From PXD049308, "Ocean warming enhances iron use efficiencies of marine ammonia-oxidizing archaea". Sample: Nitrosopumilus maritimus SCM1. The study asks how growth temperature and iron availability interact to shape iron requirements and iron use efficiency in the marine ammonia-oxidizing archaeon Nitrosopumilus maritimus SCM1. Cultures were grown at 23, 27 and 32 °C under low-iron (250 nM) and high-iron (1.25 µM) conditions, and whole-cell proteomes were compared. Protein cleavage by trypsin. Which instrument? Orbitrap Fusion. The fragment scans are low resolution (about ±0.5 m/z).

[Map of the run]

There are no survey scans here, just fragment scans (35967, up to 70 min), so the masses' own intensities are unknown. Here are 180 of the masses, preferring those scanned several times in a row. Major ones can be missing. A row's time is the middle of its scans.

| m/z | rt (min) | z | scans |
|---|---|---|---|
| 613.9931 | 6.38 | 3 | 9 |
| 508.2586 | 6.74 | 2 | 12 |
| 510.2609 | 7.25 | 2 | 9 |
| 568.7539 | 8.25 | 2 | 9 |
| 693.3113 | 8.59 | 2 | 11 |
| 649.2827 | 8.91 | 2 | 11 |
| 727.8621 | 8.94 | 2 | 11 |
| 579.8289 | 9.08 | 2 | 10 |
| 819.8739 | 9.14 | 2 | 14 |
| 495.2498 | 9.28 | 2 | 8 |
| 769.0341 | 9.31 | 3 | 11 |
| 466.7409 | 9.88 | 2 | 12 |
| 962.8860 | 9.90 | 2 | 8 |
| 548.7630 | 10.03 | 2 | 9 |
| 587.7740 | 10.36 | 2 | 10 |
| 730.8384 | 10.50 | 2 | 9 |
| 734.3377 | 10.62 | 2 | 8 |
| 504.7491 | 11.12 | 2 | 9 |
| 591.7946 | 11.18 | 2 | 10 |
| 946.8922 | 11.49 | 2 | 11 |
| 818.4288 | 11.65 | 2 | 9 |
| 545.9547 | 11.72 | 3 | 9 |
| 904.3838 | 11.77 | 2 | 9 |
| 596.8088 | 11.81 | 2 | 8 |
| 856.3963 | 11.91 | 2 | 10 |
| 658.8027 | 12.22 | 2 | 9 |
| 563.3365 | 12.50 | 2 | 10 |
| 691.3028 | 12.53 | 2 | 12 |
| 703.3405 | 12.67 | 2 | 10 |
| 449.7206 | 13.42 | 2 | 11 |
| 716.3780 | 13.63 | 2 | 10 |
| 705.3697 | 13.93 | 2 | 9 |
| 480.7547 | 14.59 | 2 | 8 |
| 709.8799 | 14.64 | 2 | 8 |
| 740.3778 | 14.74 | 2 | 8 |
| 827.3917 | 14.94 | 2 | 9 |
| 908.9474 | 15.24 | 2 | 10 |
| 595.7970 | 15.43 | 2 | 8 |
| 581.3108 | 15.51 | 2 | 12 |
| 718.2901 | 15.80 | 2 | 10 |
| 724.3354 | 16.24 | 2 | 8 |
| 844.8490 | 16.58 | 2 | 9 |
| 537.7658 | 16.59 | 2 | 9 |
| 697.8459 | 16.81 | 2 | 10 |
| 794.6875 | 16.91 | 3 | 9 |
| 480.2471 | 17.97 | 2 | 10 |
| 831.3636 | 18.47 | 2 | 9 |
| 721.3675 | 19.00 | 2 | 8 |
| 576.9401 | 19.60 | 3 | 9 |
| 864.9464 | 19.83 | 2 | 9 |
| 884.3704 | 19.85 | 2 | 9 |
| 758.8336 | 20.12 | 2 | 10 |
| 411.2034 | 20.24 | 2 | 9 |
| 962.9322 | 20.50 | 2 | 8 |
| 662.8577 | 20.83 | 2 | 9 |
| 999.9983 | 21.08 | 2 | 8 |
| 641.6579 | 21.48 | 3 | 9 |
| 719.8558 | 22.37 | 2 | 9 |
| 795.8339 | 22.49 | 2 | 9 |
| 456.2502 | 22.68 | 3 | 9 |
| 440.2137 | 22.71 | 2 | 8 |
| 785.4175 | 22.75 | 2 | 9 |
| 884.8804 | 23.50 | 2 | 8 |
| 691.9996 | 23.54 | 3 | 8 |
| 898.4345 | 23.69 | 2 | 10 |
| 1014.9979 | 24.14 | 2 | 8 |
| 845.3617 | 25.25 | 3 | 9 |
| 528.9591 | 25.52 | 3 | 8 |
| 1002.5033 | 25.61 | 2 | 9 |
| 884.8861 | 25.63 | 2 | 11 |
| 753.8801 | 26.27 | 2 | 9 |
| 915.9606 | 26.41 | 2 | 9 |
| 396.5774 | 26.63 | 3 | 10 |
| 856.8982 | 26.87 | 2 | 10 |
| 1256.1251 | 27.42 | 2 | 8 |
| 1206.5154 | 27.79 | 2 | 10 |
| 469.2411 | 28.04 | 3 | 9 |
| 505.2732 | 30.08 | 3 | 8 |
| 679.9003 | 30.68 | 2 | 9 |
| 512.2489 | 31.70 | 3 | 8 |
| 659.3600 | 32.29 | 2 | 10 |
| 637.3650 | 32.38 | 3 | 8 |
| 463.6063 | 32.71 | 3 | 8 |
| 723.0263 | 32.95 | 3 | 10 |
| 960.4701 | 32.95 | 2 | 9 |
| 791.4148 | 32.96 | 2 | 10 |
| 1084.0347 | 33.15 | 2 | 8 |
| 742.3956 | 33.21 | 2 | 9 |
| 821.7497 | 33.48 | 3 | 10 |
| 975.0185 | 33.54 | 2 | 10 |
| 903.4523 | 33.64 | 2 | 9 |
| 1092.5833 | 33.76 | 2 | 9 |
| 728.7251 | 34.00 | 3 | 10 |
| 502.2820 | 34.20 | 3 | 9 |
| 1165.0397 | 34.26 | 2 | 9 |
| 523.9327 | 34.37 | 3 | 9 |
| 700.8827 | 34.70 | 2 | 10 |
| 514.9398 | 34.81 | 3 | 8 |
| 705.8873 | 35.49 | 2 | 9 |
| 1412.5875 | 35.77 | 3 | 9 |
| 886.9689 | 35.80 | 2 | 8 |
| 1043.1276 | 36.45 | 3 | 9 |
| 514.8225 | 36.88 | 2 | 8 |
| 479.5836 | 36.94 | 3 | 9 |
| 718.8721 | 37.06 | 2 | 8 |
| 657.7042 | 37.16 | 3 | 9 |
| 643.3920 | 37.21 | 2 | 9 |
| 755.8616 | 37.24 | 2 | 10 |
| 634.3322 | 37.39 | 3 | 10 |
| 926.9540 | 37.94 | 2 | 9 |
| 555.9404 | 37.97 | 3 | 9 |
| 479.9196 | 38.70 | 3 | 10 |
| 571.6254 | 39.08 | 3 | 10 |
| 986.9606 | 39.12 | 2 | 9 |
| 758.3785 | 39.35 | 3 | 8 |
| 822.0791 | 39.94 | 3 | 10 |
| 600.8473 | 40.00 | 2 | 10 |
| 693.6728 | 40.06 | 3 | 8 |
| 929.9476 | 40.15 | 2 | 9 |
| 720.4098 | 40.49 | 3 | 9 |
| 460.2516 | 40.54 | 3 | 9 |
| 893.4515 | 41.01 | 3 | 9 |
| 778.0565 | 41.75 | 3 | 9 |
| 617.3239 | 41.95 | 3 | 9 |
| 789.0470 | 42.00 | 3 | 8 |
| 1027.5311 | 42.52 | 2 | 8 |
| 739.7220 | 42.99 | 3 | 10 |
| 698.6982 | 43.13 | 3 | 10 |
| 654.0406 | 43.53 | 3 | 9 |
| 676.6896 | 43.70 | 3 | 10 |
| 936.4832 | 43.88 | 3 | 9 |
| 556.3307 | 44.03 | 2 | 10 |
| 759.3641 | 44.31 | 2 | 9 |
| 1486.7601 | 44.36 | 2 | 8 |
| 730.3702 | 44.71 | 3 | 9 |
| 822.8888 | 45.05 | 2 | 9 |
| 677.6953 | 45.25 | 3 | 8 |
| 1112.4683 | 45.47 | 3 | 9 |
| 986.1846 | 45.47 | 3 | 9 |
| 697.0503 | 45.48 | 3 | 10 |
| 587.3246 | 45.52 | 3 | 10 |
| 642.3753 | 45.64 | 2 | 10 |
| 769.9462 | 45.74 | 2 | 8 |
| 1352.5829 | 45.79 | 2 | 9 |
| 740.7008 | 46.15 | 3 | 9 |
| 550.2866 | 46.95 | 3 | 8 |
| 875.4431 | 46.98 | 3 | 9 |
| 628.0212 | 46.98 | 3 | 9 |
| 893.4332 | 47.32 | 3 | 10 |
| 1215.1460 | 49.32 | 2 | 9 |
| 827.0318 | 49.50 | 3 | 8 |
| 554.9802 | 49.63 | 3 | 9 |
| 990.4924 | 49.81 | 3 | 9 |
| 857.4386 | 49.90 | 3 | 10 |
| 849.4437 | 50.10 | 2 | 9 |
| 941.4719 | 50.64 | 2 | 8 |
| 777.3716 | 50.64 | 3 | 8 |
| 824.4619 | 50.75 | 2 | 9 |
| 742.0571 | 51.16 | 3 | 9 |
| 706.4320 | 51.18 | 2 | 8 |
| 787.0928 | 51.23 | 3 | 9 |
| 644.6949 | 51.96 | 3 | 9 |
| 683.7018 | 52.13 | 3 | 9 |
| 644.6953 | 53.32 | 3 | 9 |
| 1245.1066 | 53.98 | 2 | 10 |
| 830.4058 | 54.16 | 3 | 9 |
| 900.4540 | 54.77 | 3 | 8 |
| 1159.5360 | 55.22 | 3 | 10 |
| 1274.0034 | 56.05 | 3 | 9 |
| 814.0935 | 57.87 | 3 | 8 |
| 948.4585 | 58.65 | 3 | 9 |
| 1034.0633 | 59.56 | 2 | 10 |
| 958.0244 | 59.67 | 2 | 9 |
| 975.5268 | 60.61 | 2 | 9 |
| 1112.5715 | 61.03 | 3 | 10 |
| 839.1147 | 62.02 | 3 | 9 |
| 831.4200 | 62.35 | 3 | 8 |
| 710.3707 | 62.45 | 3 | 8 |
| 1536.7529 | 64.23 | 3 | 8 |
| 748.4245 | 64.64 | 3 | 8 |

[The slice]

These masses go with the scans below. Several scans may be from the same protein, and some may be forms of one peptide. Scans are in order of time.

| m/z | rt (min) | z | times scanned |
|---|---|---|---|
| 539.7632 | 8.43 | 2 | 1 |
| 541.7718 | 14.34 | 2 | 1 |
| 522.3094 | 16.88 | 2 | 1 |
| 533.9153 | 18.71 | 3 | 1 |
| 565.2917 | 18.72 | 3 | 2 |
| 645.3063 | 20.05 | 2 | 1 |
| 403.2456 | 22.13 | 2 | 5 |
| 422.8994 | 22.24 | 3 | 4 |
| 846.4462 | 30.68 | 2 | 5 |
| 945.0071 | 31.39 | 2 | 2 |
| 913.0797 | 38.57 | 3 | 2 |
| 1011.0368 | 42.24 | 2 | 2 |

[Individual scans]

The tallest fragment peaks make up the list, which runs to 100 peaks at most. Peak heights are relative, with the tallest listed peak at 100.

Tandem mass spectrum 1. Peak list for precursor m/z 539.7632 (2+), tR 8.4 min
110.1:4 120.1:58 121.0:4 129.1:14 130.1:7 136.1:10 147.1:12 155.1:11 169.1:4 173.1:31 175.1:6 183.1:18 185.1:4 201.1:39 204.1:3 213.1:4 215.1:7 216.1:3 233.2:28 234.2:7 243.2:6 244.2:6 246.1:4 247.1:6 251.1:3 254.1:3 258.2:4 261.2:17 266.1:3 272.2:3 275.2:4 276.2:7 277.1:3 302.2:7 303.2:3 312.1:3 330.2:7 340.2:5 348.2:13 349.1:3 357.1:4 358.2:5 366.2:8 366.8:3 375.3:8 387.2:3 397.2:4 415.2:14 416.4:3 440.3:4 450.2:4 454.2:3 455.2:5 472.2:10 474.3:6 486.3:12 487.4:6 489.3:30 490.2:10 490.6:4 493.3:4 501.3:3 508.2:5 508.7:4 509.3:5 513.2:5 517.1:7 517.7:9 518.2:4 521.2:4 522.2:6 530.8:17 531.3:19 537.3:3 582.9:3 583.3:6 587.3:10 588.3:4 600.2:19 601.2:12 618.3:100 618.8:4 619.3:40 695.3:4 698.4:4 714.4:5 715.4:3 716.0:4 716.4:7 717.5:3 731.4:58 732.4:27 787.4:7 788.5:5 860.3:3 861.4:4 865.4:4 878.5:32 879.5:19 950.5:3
Top hit: EAFIENNGGK
Posterior probability: 99%
Source protein: Protein containing aminopeptidase domain (Nmar_0137, A9A1R6)
Assignments:
* 147.1 = y1 +K
* 204.1 = y2 +G
* 261.2 = y3 +G
* 375.3 = y4 +N
* 489.3 = y5 +N
* 618.3 = y6 +E
* 731.4 = y7 +I
* 878.5 = y8 +F
* 201.1 = b2 +EA
* 348.2 = b3 +F
* 129.1 = y1-H2O
* 243.2 = y3-H2O
* 358.2 = y4-NH3
* 472.2 = y5-NH3
* 600.2 = y6-H2O
* 714.4 = y7-NH3
* 861.4 = y8-NH3
* 183.1 = b2-H2O
* 330.2 = b3-H2O
* 173.1 = a2
* 530.8 = prec-H2O++
* 120.1 = immonium F
* 490.2 = y5 iso1
* 715.4 = y7-NH3 iso1
* 732.4 = y7 iso1
* 879.5 = y8 iso1

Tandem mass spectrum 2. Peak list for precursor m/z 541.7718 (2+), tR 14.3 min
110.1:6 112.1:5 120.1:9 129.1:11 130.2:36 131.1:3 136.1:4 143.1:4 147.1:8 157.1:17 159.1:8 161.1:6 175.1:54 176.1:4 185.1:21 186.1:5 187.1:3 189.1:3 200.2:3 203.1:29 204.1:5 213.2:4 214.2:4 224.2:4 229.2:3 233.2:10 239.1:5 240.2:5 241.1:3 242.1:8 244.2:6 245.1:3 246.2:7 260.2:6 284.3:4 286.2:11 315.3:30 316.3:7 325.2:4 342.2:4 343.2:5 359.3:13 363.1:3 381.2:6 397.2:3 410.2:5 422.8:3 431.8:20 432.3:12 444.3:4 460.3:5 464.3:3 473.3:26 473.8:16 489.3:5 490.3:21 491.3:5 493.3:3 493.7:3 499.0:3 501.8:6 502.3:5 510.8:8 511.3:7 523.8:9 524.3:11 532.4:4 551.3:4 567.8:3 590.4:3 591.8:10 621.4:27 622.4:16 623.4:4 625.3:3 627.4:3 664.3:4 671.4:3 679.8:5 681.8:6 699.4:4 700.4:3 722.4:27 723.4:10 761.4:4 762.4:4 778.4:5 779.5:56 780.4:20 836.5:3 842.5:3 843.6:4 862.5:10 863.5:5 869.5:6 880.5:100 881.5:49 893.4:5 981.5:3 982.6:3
Top hit: TTTGTMMLAR
Posterior probability: 99%
Source protein: Probable cobalt-precorrin-6B C(15)-methyltransferase (decarboxylating) (cbiT, A9A548)
Assignments:
* 246.2 = y2 +AR
* 359.3 = y3 +L
* 490.3 = y4 +M
* 621.4 = y5 +M
* 722.4 = y6 +T
* 779.5 = y7 +G
* 880.5 = y8 +T
* 981.5 = y9 +T
* 203.1 = b2 +TT
* 157.1 = y1-H2O
* 229.2 = y2-NH3
* 342.2 = y3-NH3
* 473.3 = y4-NH3
* 761.4 = y7-H2O
* 862.5 = y8-H2O
* 431.8 = y8-H2O++
* 185.1 = b2-H2O
* 286.2 = b3-H2O
* 343.2 = b4-H2O
* 444.3 = b5-H2O
* 175.1 = y1 or a2
* 723.4 = y6 iso1
* 780.4 = y7 iso1
* 881.5 = y8 iso1

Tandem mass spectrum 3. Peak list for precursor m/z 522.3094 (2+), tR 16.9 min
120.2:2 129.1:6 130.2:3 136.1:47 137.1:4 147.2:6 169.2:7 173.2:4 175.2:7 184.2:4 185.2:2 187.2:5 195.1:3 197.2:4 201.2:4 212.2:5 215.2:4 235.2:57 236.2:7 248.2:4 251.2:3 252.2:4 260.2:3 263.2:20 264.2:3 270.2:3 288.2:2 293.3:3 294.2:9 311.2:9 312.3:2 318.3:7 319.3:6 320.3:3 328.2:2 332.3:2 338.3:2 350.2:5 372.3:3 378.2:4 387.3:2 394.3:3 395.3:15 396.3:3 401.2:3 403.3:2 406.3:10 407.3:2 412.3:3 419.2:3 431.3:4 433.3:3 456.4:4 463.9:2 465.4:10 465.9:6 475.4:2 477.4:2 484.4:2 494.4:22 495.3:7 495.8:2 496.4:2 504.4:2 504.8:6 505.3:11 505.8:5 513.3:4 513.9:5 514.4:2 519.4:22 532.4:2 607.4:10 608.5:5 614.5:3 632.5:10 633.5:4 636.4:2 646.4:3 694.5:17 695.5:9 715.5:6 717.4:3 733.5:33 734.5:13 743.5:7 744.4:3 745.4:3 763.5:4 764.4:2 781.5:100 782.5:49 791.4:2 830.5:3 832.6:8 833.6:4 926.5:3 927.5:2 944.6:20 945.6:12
Top hit: NPVTIISATK
Posterior probability: 99%
Source protein: Probable cobalt-precorrin-6B C(15)-methyltransferase (decarboxylating) (cbiT, A9A548)
Assignments:
* 147.2 = y1 +K
* 248.2 = y2 +T
* 319.3 = y3 +A
* 406.3 = y4 +S
* 519.4 = y5 +I
* 632.5 = y6 +I
* 733.5 = y7 +T
* 832.6 = y8 +V
* 465.4 = y9++ +P
* 212.2 = b2 +NP
* 311.2 = b3 +V
* 412.3 = b4 +T
* 129.1 = y1-H2O
* 614.5 = y6-H2O
* 715.5 = y7-H2O
* 195.1 = b2-NH3
* 293.3 = b3-H2O
* 294.2 = b3-NH3
* 394.3 = b4-H2O
* 395.3 = b4-NH3
* 184.2 = a2
* 396.3 = b4-NH3 iso1
* 407.3 = y4 iso1
* 633.5 = y6 iso1
* 734.5 = y7 iso1
* 833.6 = y8 iso1

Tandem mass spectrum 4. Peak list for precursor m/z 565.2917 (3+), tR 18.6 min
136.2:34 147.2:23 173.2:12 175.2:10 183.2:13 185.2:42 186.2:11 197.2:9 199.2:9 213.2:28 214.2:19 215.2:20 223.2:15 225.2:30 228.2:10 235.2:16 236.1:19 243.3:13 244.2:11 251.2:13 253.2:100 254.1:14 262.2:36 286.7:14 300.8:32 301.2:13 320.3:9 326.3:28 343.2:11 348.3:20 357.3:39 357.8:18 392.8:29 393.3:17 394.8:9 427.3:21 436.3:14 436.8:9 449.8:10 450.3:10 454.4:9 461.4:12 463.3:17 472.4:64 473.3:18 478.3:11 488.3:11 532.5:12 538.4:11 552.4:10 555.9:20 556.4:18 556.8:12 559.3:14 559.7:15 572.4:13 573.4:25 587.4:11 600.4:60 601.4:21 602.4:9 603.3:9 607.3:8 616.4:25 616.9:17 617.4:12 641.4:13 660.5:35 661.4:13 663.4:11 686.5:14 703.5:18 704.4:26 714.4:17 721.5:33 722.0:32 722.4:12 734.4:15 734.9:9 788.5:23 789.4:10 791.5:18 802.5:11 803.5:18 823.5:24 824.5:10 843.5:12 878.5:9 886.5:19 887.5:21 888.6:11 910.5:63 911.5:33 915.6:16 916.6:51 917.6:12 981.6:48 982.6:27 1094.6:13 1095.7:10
Top hit: DHPLHLASYSTPIDK
Posterior probability: 99%
Source protein: Protein containing aminopeptidase domain (Nmar_0137, A9A1R6)
Assignments:
* 147.2 = y1 +K
* 262.2 = y2 +D
* 472.4 = y4 +PI
* 573.4 = y5 +T
* 660.5 = y6 +S
* 823.5 = y7 +Y
* 910.5 = y8 +S
* 981.6 = y9 +A
* 1094.6 = y10 +L
* 616.4 = y11++ +H
* 721.5 = y13++ +PL
* 253.2 = b2 +DH
* 463.3 = b4 +PL
* 600.4 = b5 +H
* 300.8 = b5++
* 392.8 = b7++ +LA
* 436.3 = b8++ +S
* 454.4 = y4-H2O
* 556.4 = y5-NH3
* 235.2 = b2-H2O
* 225.2 = a2
* 357.3 = b6++ or y3-H2O
* 136.2 = immonium Y
* 473.3 = y4 iso1
* 601.4 = b5 iso1
* 661.4 = y6 iso1
* 824.5 = y7 iso1
* 911.5 = y8 iso1
* 982.6 = y9 iso1
* 1095.7 = y10 iso1

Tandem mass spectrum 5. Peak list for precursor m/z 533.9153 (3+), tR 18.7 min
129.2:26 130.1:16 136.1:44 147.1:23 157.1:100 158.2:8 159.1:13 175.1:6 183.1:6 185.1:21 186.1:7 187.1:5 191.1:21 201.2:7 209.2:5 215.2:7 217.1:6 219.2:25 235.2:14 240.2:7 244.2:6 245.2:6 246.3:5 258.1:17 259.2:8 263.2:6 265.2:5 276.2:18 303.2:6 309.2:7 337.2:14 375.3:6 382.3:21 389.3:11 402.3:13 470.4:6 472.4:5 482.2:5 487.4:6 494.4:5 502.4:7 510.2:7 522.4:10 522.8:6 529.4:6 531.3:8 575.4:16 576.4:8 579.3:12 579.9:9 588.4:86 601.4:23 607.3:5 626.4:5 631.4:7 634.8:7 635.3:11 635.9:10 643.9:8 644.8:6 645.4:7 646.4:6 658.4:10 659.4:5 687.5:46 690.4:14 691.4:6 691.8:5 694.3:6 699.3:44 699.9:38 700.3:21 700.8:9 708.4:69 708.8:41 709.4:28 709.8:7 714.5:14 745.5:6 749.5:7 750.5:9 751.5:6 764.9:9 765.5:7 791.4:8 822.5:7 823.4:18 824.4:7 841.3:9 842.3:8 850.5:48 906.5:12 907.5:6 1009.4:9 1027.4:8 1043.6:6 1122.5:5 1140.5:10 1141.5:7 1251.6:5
Top hit: AIEENHDTDWLEK
Posterior probability: 99%
Source protein: von Willebrand factor type A (Nmar_1516, A9A4V8)
Assignments:
* 147.1 = y1 +K
* 276.2 = y2 +E
* 389.3 = y3 +L
* 575.4 = y4 +W
* 690.4 = y5 +D
* 791.4 = y6 +T
* 906.5 = y7 +D
* 1043.6 = y8 +H
* 522.4 = y8++
* 579.3 = y9++ +N
* 643.9 = y10++ +E
* 708.4 = y11++ +E
* 764.9 = y12++ +I
* 185.1 = b2 +AI
* 694.3 = b6
* 129.2 = y1-H2O
* 258.1 = y2-H2O
* 1140.5 = y9-NH3
* 699.3 = y11-H2O++
* 157.1 = a2
* 159.1 = immonium W
* 691.4 = y5 iso1
* 907.5 = y7 iso1
* 1141.5 = y9-NH3 iso1

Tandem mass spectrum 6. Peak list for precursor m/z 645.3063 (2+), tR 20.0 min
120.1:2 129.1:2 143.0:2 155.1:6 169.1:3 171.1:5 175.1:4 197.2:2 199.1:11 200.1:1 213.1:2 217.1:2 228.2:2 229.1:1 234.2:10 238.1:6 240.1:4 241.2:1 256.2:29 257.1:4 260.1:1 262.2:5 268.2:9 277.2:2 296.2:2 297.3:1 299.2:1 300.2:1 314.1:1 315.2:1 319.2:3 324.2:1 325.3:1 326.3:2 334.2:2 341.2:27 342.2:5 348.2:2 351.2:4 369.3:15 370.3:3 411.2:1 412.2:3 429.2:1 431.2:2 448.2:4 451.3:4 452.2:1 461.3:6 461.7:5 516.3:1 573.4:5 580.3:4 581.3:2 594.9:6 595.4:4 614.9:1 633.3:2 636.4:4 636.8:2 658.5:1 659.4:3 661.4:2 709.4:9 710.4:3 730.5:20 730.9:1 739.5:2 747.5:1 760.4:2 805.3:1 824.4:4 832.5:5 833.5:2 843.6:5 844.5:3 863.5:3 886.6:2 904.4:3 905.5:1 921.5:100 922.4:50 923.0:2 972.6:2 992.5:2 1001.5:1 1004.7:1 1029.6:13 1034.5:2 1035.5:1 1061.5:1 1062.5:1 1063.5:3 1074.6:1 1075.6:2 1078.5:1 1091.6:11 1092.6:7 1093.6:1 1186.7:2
Top hit: TPGIPDEEFER
Posterior probability: 99%
Source protein: Probable cobalt-precorrin-6B C(15)-methyltransferase (decarboxylating) (cbiT, A9A548)
Assignments:
* 175.1 = y1 +R
* 451.3 = y3 +FE
* 580.3 = y4 +E
* 709.4 = y5 +E
* 824.4 = y6 +D
* 921.5 = y7 +P
* 461.3 = y7++
* 1034.5 = y8 +I
* 1091.6 = y9 +G
* 594.9 = y10++ +P
* 199.1 = b2 +TP
* 256.2 = b3 +G
* 369.3 = b4 +I
* 710.4 = b7 +PDE
* 904.4 = y7-NH3
* 238.1 = b3-H2O
* 351.2 = b4-H2O
* 448.2 = b5-H2O
* 171.1 = a2
* 341.2 = a4
* 636.4 = prec-H2O++
* 370.3 = b4 iso1
* 452.2 = y3 iso1
* 905.5 = y7-NH3 iso1
* 922.4 = y7 iso1
* 1035.5 = y8 iso1
* 1092.6 = y9 iso1

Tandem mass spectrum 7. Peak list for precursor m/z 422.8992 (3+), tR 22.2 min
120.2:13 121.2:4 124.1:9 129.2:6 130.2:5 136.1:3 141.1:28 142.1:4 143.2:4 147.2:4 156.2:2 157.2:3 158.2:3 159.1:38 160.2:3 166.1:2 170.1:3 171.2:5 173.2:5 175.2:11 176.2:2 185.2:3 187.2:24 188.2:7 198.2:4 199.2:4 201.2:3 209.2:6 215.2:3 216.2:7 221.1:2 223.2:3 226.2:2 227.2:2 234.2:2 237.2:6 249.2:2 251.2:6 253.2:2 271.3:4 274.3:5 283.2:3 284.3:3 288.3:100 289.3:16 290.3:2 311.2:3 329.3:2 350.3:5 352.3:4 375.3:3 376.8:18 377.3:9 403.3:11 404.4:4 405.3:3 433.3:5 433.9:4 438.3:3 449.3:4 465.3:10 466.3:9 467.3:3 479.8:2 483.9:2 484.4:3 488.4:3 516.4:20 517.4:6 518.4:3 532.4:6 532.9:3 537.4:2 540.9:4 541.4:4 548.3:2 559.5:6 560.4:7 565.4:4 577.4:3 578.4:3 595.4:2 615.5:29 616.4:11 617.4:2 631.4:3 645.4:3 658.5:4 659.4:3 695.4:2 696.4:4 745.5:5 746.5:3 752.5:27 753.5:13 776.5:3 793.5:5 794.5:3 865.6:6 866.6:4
Top hit: GENTLHVIDLR
Posterior probability: 99%
Source protein: KH type 1 domain protein (Nmar_1409, A9A3P3)
Assignments:
* 175.2 = y1 +R
* 288.3 = y2 +L
* 403.3 = y3 +D
* 516.4 = y4 +I
* 615.5 = y5 +V
* 752.5 = y6 +H
* 865.6 = y7 +L
* 187.2 = b2 +GE
* 159.1 = a2
* 404.4 = y3 iso1
* 517.4 = y4 iso1
* 616.4 = y5 iso1
* 753.5 = y6 iso1
* 866.6 = y7 iso1

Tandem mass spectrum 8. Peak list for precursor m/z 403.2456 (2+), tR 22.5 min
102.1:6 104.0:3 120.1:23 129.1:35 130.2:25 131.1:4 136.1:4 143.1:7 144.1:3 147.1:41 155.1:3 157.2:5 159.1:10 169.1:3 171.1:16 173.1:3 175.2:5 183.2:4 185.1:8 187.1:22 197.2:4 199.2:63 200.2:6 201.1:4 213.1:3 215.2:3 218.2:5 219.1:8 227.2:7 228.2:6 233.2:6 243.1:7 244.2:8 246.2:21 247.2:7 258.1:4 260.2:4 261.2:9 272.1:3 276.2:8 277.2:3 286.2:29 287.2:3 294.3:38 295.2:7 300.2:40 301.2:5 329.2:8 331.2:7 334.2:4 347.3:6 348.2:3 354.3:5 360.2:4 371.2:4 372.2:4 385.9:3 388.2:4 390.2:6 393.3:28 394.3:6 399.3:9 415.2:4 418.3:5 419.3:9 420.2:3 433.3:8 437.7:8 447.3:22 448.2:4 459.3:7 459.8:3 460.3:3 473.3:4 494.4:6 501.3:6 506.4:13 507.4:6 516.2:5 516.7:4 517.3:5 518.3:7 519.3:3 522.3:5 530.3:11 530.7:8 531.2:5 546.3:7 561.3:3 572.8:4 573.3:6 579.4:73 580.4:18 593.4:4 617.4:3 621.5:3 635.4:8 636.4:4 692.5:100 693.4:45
Top hit: LIGEVFK
Posterior probability: 60%
Next best: IGELFVK (prob. 30%)
Source protein: Aldo/keto reductase (Nmar_0514, A9A1Z7), if the peptide is right
Assignments, taking the likeliest candidate:
* 147.1 = y1 +K
* 294.3 = y2 +F
* 393.3 = y3 +V
* 579.4 = y5 +GE
* 692.5 = y6 +I
* 227.2 = b2 +LI
* 129.1 = y1-H2O
* 276.2 = y2-H2O
* 494.4 = b5-H2O
* 199.2 = a2
* 120.1 = immonium F
* 580.4 = y5 iso1
* 693.4 = y6 iso1

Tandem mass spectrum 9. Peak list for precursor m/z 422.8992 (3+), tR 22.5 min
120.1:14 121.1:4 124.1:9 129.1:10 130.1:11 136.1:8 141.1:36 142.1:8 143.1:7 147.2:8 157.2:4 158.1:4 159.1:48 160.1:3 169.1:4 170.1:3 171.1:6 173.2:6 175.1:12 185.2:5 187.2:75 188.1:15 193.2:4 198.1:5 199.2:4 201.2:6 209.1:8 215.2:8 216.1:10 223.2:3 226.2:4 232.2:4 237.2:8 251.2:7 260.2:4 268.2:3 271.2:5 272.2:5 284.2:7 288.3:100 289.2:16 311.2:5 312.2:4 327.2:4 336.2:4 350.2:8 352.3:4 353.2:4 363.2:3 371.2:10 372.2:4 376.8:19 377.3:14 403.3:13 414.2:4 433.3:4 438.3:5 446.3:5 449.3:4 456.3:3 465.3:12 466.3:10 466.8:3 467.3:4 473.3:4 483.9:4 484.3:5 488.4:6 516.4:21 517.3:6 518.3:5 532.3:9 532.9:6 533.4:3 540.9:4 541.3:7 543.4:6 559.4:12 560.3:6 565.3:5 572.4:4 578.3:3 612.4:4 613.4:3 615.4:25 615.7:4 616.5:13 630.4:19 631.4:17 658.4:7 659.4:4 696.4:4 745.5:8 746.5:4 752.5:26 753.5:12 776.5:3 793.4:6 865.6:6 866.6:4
The same precursor as scan 7 and at about the same time. Recurring here: scan 7's b2, y1, y2, y3, y4, y5, y6 and y7.
Top hit: GENTLHVIDLR
Posterior probability: 99%
Source protein: KH type 1 domain protein (Nmar_1409, A9A3P3)
Assignments:
* 175.1 = y1 +R
* 288.3 = y2 +L
* 403.3 = y3 +D
* 516.4 = y4 +I
* 615.4 = y5 +V
* 752.5 = y6 +H
* 865.6 = y7 +L
* 483.9 = y8++ +T
* 540.9 = y9++ +N
* 187.2 = b2 +GE
* 169.1 = b2-H2O
* 159.1 = a2
* 517.3 = y4 iso1
* 753.5 = y6 iso1
* 866.6 = y7 iso1

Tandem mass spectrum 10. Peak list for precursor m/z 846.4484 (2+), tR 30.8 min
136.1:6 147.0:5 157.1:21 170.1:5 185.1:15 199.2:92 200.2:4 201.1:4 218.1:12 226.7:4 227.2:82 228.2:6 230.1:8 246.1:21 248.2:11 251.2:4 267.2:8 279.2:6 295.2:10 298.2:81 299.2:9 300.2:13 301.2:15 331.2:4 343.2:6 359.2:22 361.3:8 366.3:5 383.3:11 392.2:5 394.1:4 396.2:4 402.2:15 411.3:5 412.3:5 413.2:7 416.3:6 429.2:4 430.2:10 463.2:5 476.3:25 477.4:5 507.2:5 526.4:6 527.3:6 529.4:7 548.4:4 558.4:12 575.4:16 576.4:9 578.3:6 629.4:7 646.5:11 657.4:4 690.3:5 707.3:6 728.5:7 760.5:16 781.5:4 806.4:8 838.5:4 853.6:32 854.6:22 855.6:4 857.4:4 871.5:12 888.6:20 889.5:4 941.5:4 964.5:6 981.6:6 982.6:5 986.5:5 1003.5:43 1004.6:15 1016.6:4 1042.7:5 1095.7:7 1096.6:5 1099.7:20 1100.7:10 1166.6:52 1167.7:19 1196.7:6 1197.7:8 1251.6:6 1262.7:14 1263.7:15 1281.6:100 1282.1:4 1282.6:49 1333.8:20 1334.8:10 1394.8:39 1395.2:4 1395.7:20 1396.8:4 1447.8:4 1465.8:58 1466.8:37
Top hit: IIAIDYDQNAVDLTK
Posterior probability: 99%
Source protein: Probable cobalt-precorrin-6B C(15)-methyltransferase (decarboxylating) (cbiT, A9A548)
Assignments:
* 147.0 = y1 +K
* 248.2 = y2 +T
* 361.3 = y3 +L
* 476.3 = y4 +D
* 575.4 = y5 +V
* 646.5 = y6 +A
* 760.5 = y7 +N
* 888.6 = y8 +Q
* 1003.5 = y9 +D
* 1166.6 = y10 +Y
* 1281.6 = y11 +D
* 1394.8 = y12 +I
* 1465.8 = y13 +A
* 227.2 = b2 +II
* 298.2 = b3 +A
* 411.3 = b4 +I
* 526.4 = b5 +D
* 230.1 = y2-H2O
* 343.2 = y3-H2O
* 558.4 = y5-NH3
* 629.4 = y6-NH3
* 871.5 = y8-NH3
* 986.5 = y9-NH3
* 1263.7 = y11-H2O
* 1447.8 = y13-H2O
* 1099.7 = b10-H2O
* 199.2 = a2
* 383.3 = a4
* 136.1 = immonium Y
* 477.4 = y4 iso1
* 889.5 = y8 iso1
* 1004.6 = y9 iso1
* 1100.7 = b10-H2O iso1
* 1167.7 = y10 iso1
* 1466.8 = y13 iso1

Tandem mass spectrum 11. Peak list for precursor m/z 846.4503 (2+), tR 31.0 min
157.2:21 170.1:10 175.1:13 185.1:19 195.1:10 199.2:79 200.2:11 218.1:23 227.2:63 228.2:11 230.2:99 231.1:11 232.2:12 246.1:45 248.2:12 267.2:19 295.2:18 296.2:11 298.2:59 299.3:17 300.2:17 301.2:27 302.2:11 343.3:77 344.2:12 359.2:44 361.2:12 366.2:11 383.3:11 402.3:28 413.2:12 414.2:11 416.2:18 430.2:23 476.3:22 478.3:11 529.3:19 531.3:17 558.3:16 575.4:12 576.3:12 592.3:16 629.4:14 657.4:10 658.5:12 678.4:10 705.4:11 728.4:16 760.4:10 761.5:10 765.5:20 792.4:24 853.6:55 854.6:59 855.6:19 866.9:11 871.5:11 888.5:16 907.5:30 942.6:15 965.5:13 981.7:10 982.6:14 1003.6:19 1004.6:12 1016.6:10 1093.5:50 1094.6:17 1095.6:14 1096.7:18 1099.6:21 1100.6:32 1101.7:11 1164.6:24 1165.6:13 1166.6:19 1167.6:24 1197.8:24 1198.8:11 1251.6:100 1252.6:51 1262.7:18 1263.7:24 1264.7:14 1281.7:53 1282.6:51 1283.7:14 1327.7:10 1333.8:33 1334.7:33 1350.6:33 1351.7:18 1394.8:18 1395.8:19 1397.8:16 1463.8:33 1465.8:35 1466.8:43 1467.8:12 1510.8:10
The same precursor as scan 10 and at about the same time. Recurring here: that scan's y5, y7, y8, y9, y10, y11, y12 and y13.
Top hit: IIAIDYDQNAVDLTK
Posterior probability: 99%
Source protein: Probable cobalt-precorrin-6B C(15)-methyltransferase (decarboxylating) (cbiT, A9A548)
Assignments:
* 248.2 = y2 +TK
* 361.2 = y3 +L
* 476.3 = y4 +D
* 575.4 = y5 +V
* 760.4 = y7 +NA
* 888.5 = y8 +Q
* 1003.6 = y9 +D
* 1166.6 = y10 +Y
* 1281.7 = y11 +D
* 1394.8 = y12 +I
* 1465.8 = y13 +A
* 227.2 = b2 +II
* 298.2 = b3 +A
* 558.3 = y5-NH3
* 629.4 = y6-NH3
* 871.5 = y8-NH3
* 1099.6 = b10-H2O
* 1100.6 = b10-NH3
* 199.2 = a2
* 383.3 = a4
* 1004.6 = y9 iso1
* 1101.7 = b10-NH3 iso1
* 1282.6 = y11 iso1
* 1395.8 = y12 iso1

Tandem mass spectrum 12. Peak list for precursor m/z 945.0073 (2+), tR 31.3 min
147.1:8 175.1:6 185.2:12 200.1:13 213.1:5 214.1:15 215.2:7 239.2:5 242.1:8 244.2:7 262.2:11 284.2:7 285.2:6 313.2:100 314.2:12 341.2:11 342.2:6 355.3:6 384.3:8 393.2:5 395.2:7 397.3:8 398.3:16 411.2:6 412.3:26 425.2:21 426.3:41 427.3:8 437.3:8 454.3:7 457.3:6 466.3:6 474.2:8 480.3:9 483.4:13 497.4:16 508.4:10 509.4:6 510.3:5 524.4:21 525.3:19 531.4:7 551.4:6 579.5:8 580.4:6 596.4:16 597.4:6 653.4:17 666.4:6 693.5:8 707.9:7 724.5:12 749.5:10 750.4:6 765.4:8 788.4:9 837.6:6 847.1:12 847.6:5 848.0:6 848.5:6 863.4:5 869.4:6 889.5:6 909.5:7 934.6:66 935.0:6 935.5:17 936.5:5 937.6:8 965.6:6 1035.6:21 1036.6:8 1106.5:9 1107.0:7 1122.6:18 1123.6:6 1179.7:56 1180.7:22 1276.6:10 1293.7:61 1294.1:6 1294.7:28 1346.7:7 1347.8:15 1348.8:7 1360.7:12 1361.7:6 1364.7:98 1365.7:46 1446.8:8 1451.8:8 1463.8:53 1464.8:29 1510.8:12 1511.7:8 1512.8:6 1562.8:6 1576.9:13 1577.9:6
Top hit: LAQIVANGSTPLAEVYDK
Posterior probability: 99%
Source protein: von Willebrand factor type A (Nmar_1516, A9A4V8)
Assignments:
* 147.1 = y1 +K
* 262.2 = y2 +D
* 425.2 = y3 +Y
* 524.4 = y4 +V
* 653.4 = y5 +E
* 724.5 = y6 +A
* 934.6 = y8 +PL
* 1035.6 = y9 +T
* 1122.6 = y10 +S
* 1179.7 = y11 +G
* 1293.7 = y12 +N
* 1364.7 = y13 +A
* 1463.8 = y14 +V
* 1576.9 = y15 +I
* 185.2 = b2 +LA
* 313.2 = b3 +Q
* 426.3 = b4 +I
* 525.3 = b5 +V
* 596.4 = b6 +A
* 244.2 = y2-H2O
* 1276.6 = y12-NH3
* 1346.7 = y13-H2O
* 508.4 = b5-NH3
* 579.5 = b6-NH3
* 693.5 = b7-NH3
* 749.5 = b8-H2O
* 937.6 = b10-H2O
* 1347.8 = b14-H2O
* 398.3 = a4
* 497.4 = a5
* 427.3 = b4 iso1
* 597.4 = b6 iso1
* 1036.6 = y9 iso1
* 1123.6 = y10 iso1
* 1180.7 = y11 iso1
* 1577.9 = y15 iso1

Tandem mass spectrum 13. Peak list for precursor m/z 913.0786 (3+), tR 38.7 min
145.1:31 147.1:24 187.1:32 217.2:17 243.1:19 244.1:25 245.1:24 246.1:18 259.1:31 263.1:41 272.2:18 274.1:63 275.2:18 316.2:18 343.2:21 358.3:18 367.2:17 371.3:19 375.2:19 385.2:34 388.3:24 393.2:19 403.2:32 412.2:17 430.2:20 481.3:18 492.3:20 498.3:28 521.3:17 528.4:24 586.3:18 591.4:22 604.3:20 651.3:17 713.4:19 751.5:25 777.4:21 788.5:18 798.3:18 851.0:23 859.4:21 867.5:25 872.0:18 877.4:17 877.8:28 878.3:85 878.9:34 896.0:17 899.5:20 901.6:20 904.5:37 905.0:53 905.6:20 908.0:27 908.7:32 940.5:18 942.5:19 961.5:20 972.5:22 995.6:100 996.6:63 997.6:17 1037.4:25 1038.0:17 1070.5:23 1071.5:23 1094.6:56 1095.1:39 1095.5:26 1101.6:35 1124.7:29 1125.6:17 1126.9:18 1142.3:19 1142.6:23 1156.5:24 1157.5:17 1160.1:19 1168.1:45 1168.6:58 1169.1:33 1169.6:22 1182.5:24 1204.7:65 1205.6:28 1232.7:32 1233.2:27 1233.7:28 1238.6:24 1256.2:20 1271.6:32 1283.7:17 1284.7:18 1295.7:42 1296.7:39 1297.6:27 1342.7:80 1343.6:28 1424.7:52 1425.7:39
Top hit: SGEEFDEENYIEGNEPFFTDIKK
Posterior probability: 99%
Source protein: von Willebrand factor type A (Nmar_1516, A9A4V8)
Assignments:
* 147.1 = y1 +K
* 275.2 = y2 +K
* 388.3 = y3 +I
* 604.3 = y5 +TD
* 751.5 = y6 +F
* 995.6 = y8 +PF
* 498.3 = y8++
* 1124.7 = y9 +E
* 1238.6 = y10 +N
* 1295.7 = y11 +G
* 1424.7 = y12 +E
* 851.0 = y14++ +YI
* 908.0 = y15++ +N
* 972.5 = y16++ +E
* 1094.6 = y18++ +DE
* 1168.1 = y19++ +F
* 1232.7 = y20++ +E
* 145.1 = b2 +SG
* 274.1 = b3 +E
* 403.2 = b4 +E
* 1037.4 = b9
* 872.0 = b15++
* 371.3 = y3-NH3
* 586.3 = y5-H2O
* 798.3 = b14-H2O++
* 375.2 = a4
* 996.6 = y8 iso1
* 1125.6 = y9 iso1
* 1296.7 = y11 iso1
* 1425.7 = y12 iso1

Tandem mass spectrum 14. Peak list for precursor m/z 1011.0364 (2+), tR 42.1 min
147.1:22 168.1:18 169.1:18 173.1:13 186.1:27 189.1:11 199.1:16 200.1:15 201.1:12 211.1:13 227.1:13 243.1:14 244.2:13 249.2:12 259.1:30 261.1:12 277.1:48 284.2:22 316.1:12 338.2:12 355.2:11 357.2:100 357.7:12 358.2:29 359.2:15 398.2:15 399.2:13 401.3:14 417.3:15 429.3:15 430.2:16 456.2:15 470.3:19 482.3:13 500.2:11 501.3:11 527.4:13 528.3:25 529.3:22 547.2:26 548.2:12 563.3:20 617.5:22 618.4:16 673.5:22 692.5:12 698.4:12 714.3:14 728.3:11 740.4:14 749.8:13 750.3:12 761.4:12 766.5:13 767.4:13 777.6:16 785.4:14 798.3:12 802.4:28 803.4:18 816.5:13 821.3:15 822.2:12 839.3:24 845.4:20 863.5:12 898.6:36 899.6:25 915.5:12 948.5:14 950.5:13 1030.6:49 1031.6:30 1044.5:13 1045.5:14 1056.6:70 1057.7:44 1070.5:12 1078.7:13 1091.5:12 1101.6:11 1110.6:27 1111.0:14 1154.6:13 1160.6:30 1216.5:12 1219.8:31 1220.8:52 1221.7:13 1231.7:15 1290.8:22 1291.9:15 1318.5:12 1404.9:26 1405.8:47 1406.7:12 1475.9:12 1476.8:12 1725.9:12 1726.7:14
Top hit: STIDEANAYGTPAIFIPIK
Posterior probability: 99%
Source protein: Glycosyltransferase 28 domain (Nmar_0194, A9A1W9)
Assignments:
* 147.1 = y1 +K
* 357.2 = y3 +PI
* 470.3 = y4 +I
* 617.5 = y5 +F
* 898.6 = y8 +PAI
* 1056.6 = y10 +GT
* 1219.8 = y11 +Y
* 1290.8 = y12 +A
* 1404.9 = y13 +N
* 1475.9 = y14 +A
* 189.1 = b2 +ST
* 417.3 = b4 +ID
* 802.4 = b8
* 1220.8 = b12
* 284.2 = b3-H2O
* 528.3 = b5-H2O
* 714.3 = b7-NH3
* 785.4 = b8-NH3
* 948.5 = b9-NH3
* 803.4 = b8 iso1
* 899.6 = y8 iso1
* 1057.7 = y10 iso1
* 1221.7 = b12 iso1
* 1291.9 = y12 iso1
* 1476.8 = y14 iso1

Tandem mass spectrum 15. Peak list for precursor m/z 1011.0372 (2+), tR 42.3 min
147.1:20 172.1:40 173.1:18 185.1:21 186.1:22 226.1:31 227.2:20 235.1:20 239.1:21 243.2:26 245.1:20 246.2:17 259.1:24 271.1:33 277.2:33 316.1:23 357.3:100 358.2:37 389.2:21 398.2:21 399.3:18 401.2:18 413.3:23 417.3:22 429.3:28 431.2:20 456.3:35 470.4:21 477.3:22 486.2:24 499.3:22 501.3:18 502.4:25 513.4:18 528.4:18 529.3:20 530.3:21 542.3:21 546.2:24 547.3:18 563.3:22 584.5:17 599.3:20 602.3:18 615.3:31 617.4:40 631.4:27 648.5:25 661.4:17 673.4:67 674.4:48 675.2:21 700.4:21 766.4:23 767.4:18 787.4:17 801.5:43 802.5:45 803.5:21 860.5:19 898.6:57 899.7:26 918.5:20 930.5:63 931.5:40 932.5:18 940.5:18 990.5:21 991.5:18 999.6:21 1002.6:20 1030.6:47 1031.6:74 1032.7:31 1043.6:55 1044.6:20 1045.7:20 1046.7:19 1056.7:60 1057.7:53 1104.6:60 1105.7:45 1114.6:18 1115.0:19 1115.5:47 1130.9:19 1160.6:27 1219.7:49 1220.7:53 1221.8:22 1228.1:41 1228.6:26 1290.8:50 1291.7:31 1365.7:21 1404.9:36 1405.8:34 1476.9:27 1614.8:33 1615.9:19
The same precursor as scan 14 and at about the same time. The peaks in common include that scan's y1, y3, y4, y8, y10, y11, y12 and y13.
Top hit: STIDEANAYGTPAIFIPIK
Posterior probability: 99%
Source protein: Glycosyltransferase 28 domain (Nmar_0194, A9A1W9)
Assignments:
* 147.1 = y1 +K
* 357.3 = y3 +PI
* 470.4 = y4 +I
* 801.5 = y7 +AIF
* 898.6 = y8 +P
* 999.6 = y9 +T
* 1056.7 = y10 +G
* 1219.7 = y11 +Y
* 1290.8 = y12 +A
* 1404.9 = y13 +N
* 860.5 = y16++ +DEA
* 417.3 = b4
* 546.2 = b5 +E
* 802.5 = b8 +ANA
* 1220.7 = b12
* 243.2 = y2-NH3
* 599.3 = b6-H2O
* 389.2 = a4
* 617.4 = b6 or y5
* 803.5 = b8 iso1
* 899.7 = y8 iso1
* 1221.8 = b12 iso1
* 1291.7 = y12 iso1
* 1405.8 = y13 iso1

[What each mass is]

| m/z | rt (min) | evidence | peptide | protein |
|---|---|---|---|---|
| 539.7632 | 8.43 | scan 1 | EAFIENNGGK | Protein containing aminopeptidase domain (A9A1R6) |
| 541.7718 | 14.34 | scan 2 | TTTGTMMLAR | cbiT |
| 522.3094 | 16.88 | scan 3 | NPVTIISATK | cbiT |
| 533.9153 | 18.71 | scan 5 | AIEENHDTDWLEK | von Willebrand factor type A (A9A4V8) |
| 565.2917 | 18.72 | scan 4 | DHPLHLASYSTPIDK | Protein containing aminopeptidase domain (A9A1R6) |
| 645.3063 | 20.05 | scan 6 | TPGIPDEEFER | cbiT |
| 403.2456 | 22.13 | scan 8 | LIGEVFK (uncertain) | Aldo/keto reductase (A9A1Z7), if the peptide is right |
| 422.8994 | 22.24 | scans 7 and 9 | GENTLHVIDLR | KH type 1 domain protein (A9A3P3) |
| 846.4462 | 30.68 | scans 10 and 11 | IIAIDYDQNAVDLTK | cbiT |
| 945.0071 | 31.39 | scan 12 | LAQIVANGSTPLAEVYDK | von Willebrand factor type A (A9A4V8) |
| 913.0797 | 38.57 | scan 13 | SGEEFDEENYIEGNEPFFTDIKK | von Willebrand factor type A (A9A4V8) |
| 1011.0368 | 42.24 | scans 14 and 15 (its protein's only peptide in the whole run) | STIDEANAYGTPAIFIPIK | Glycosyltransferase 28 domain (A9A1W9) (rests on one peptide) |

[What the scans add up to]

- Scans 1 and 4: 2 peptides of Protein containing aminopeptidase domain (Nmar_0137, A9A1R6). These scans cover residues 57-66 and 72-86 of its 412 residues.
- Scans 2, 3, 6, 10 and 11: 4 peptides of Probable cobalt-precorrin-6B C(15)-methyltransferase (decarboxylating) (cbiT, A9A548). These scans cover residues 6-16, 67-81 and 176-195 of its 196 residues.
- Scans 5, 12 and 13: 3 peptides of von Willebrand factor type A (Nmar_1516, A9A4V8). These scans cover residues 179-191, 321-343 and 416-433 of its 520 residues.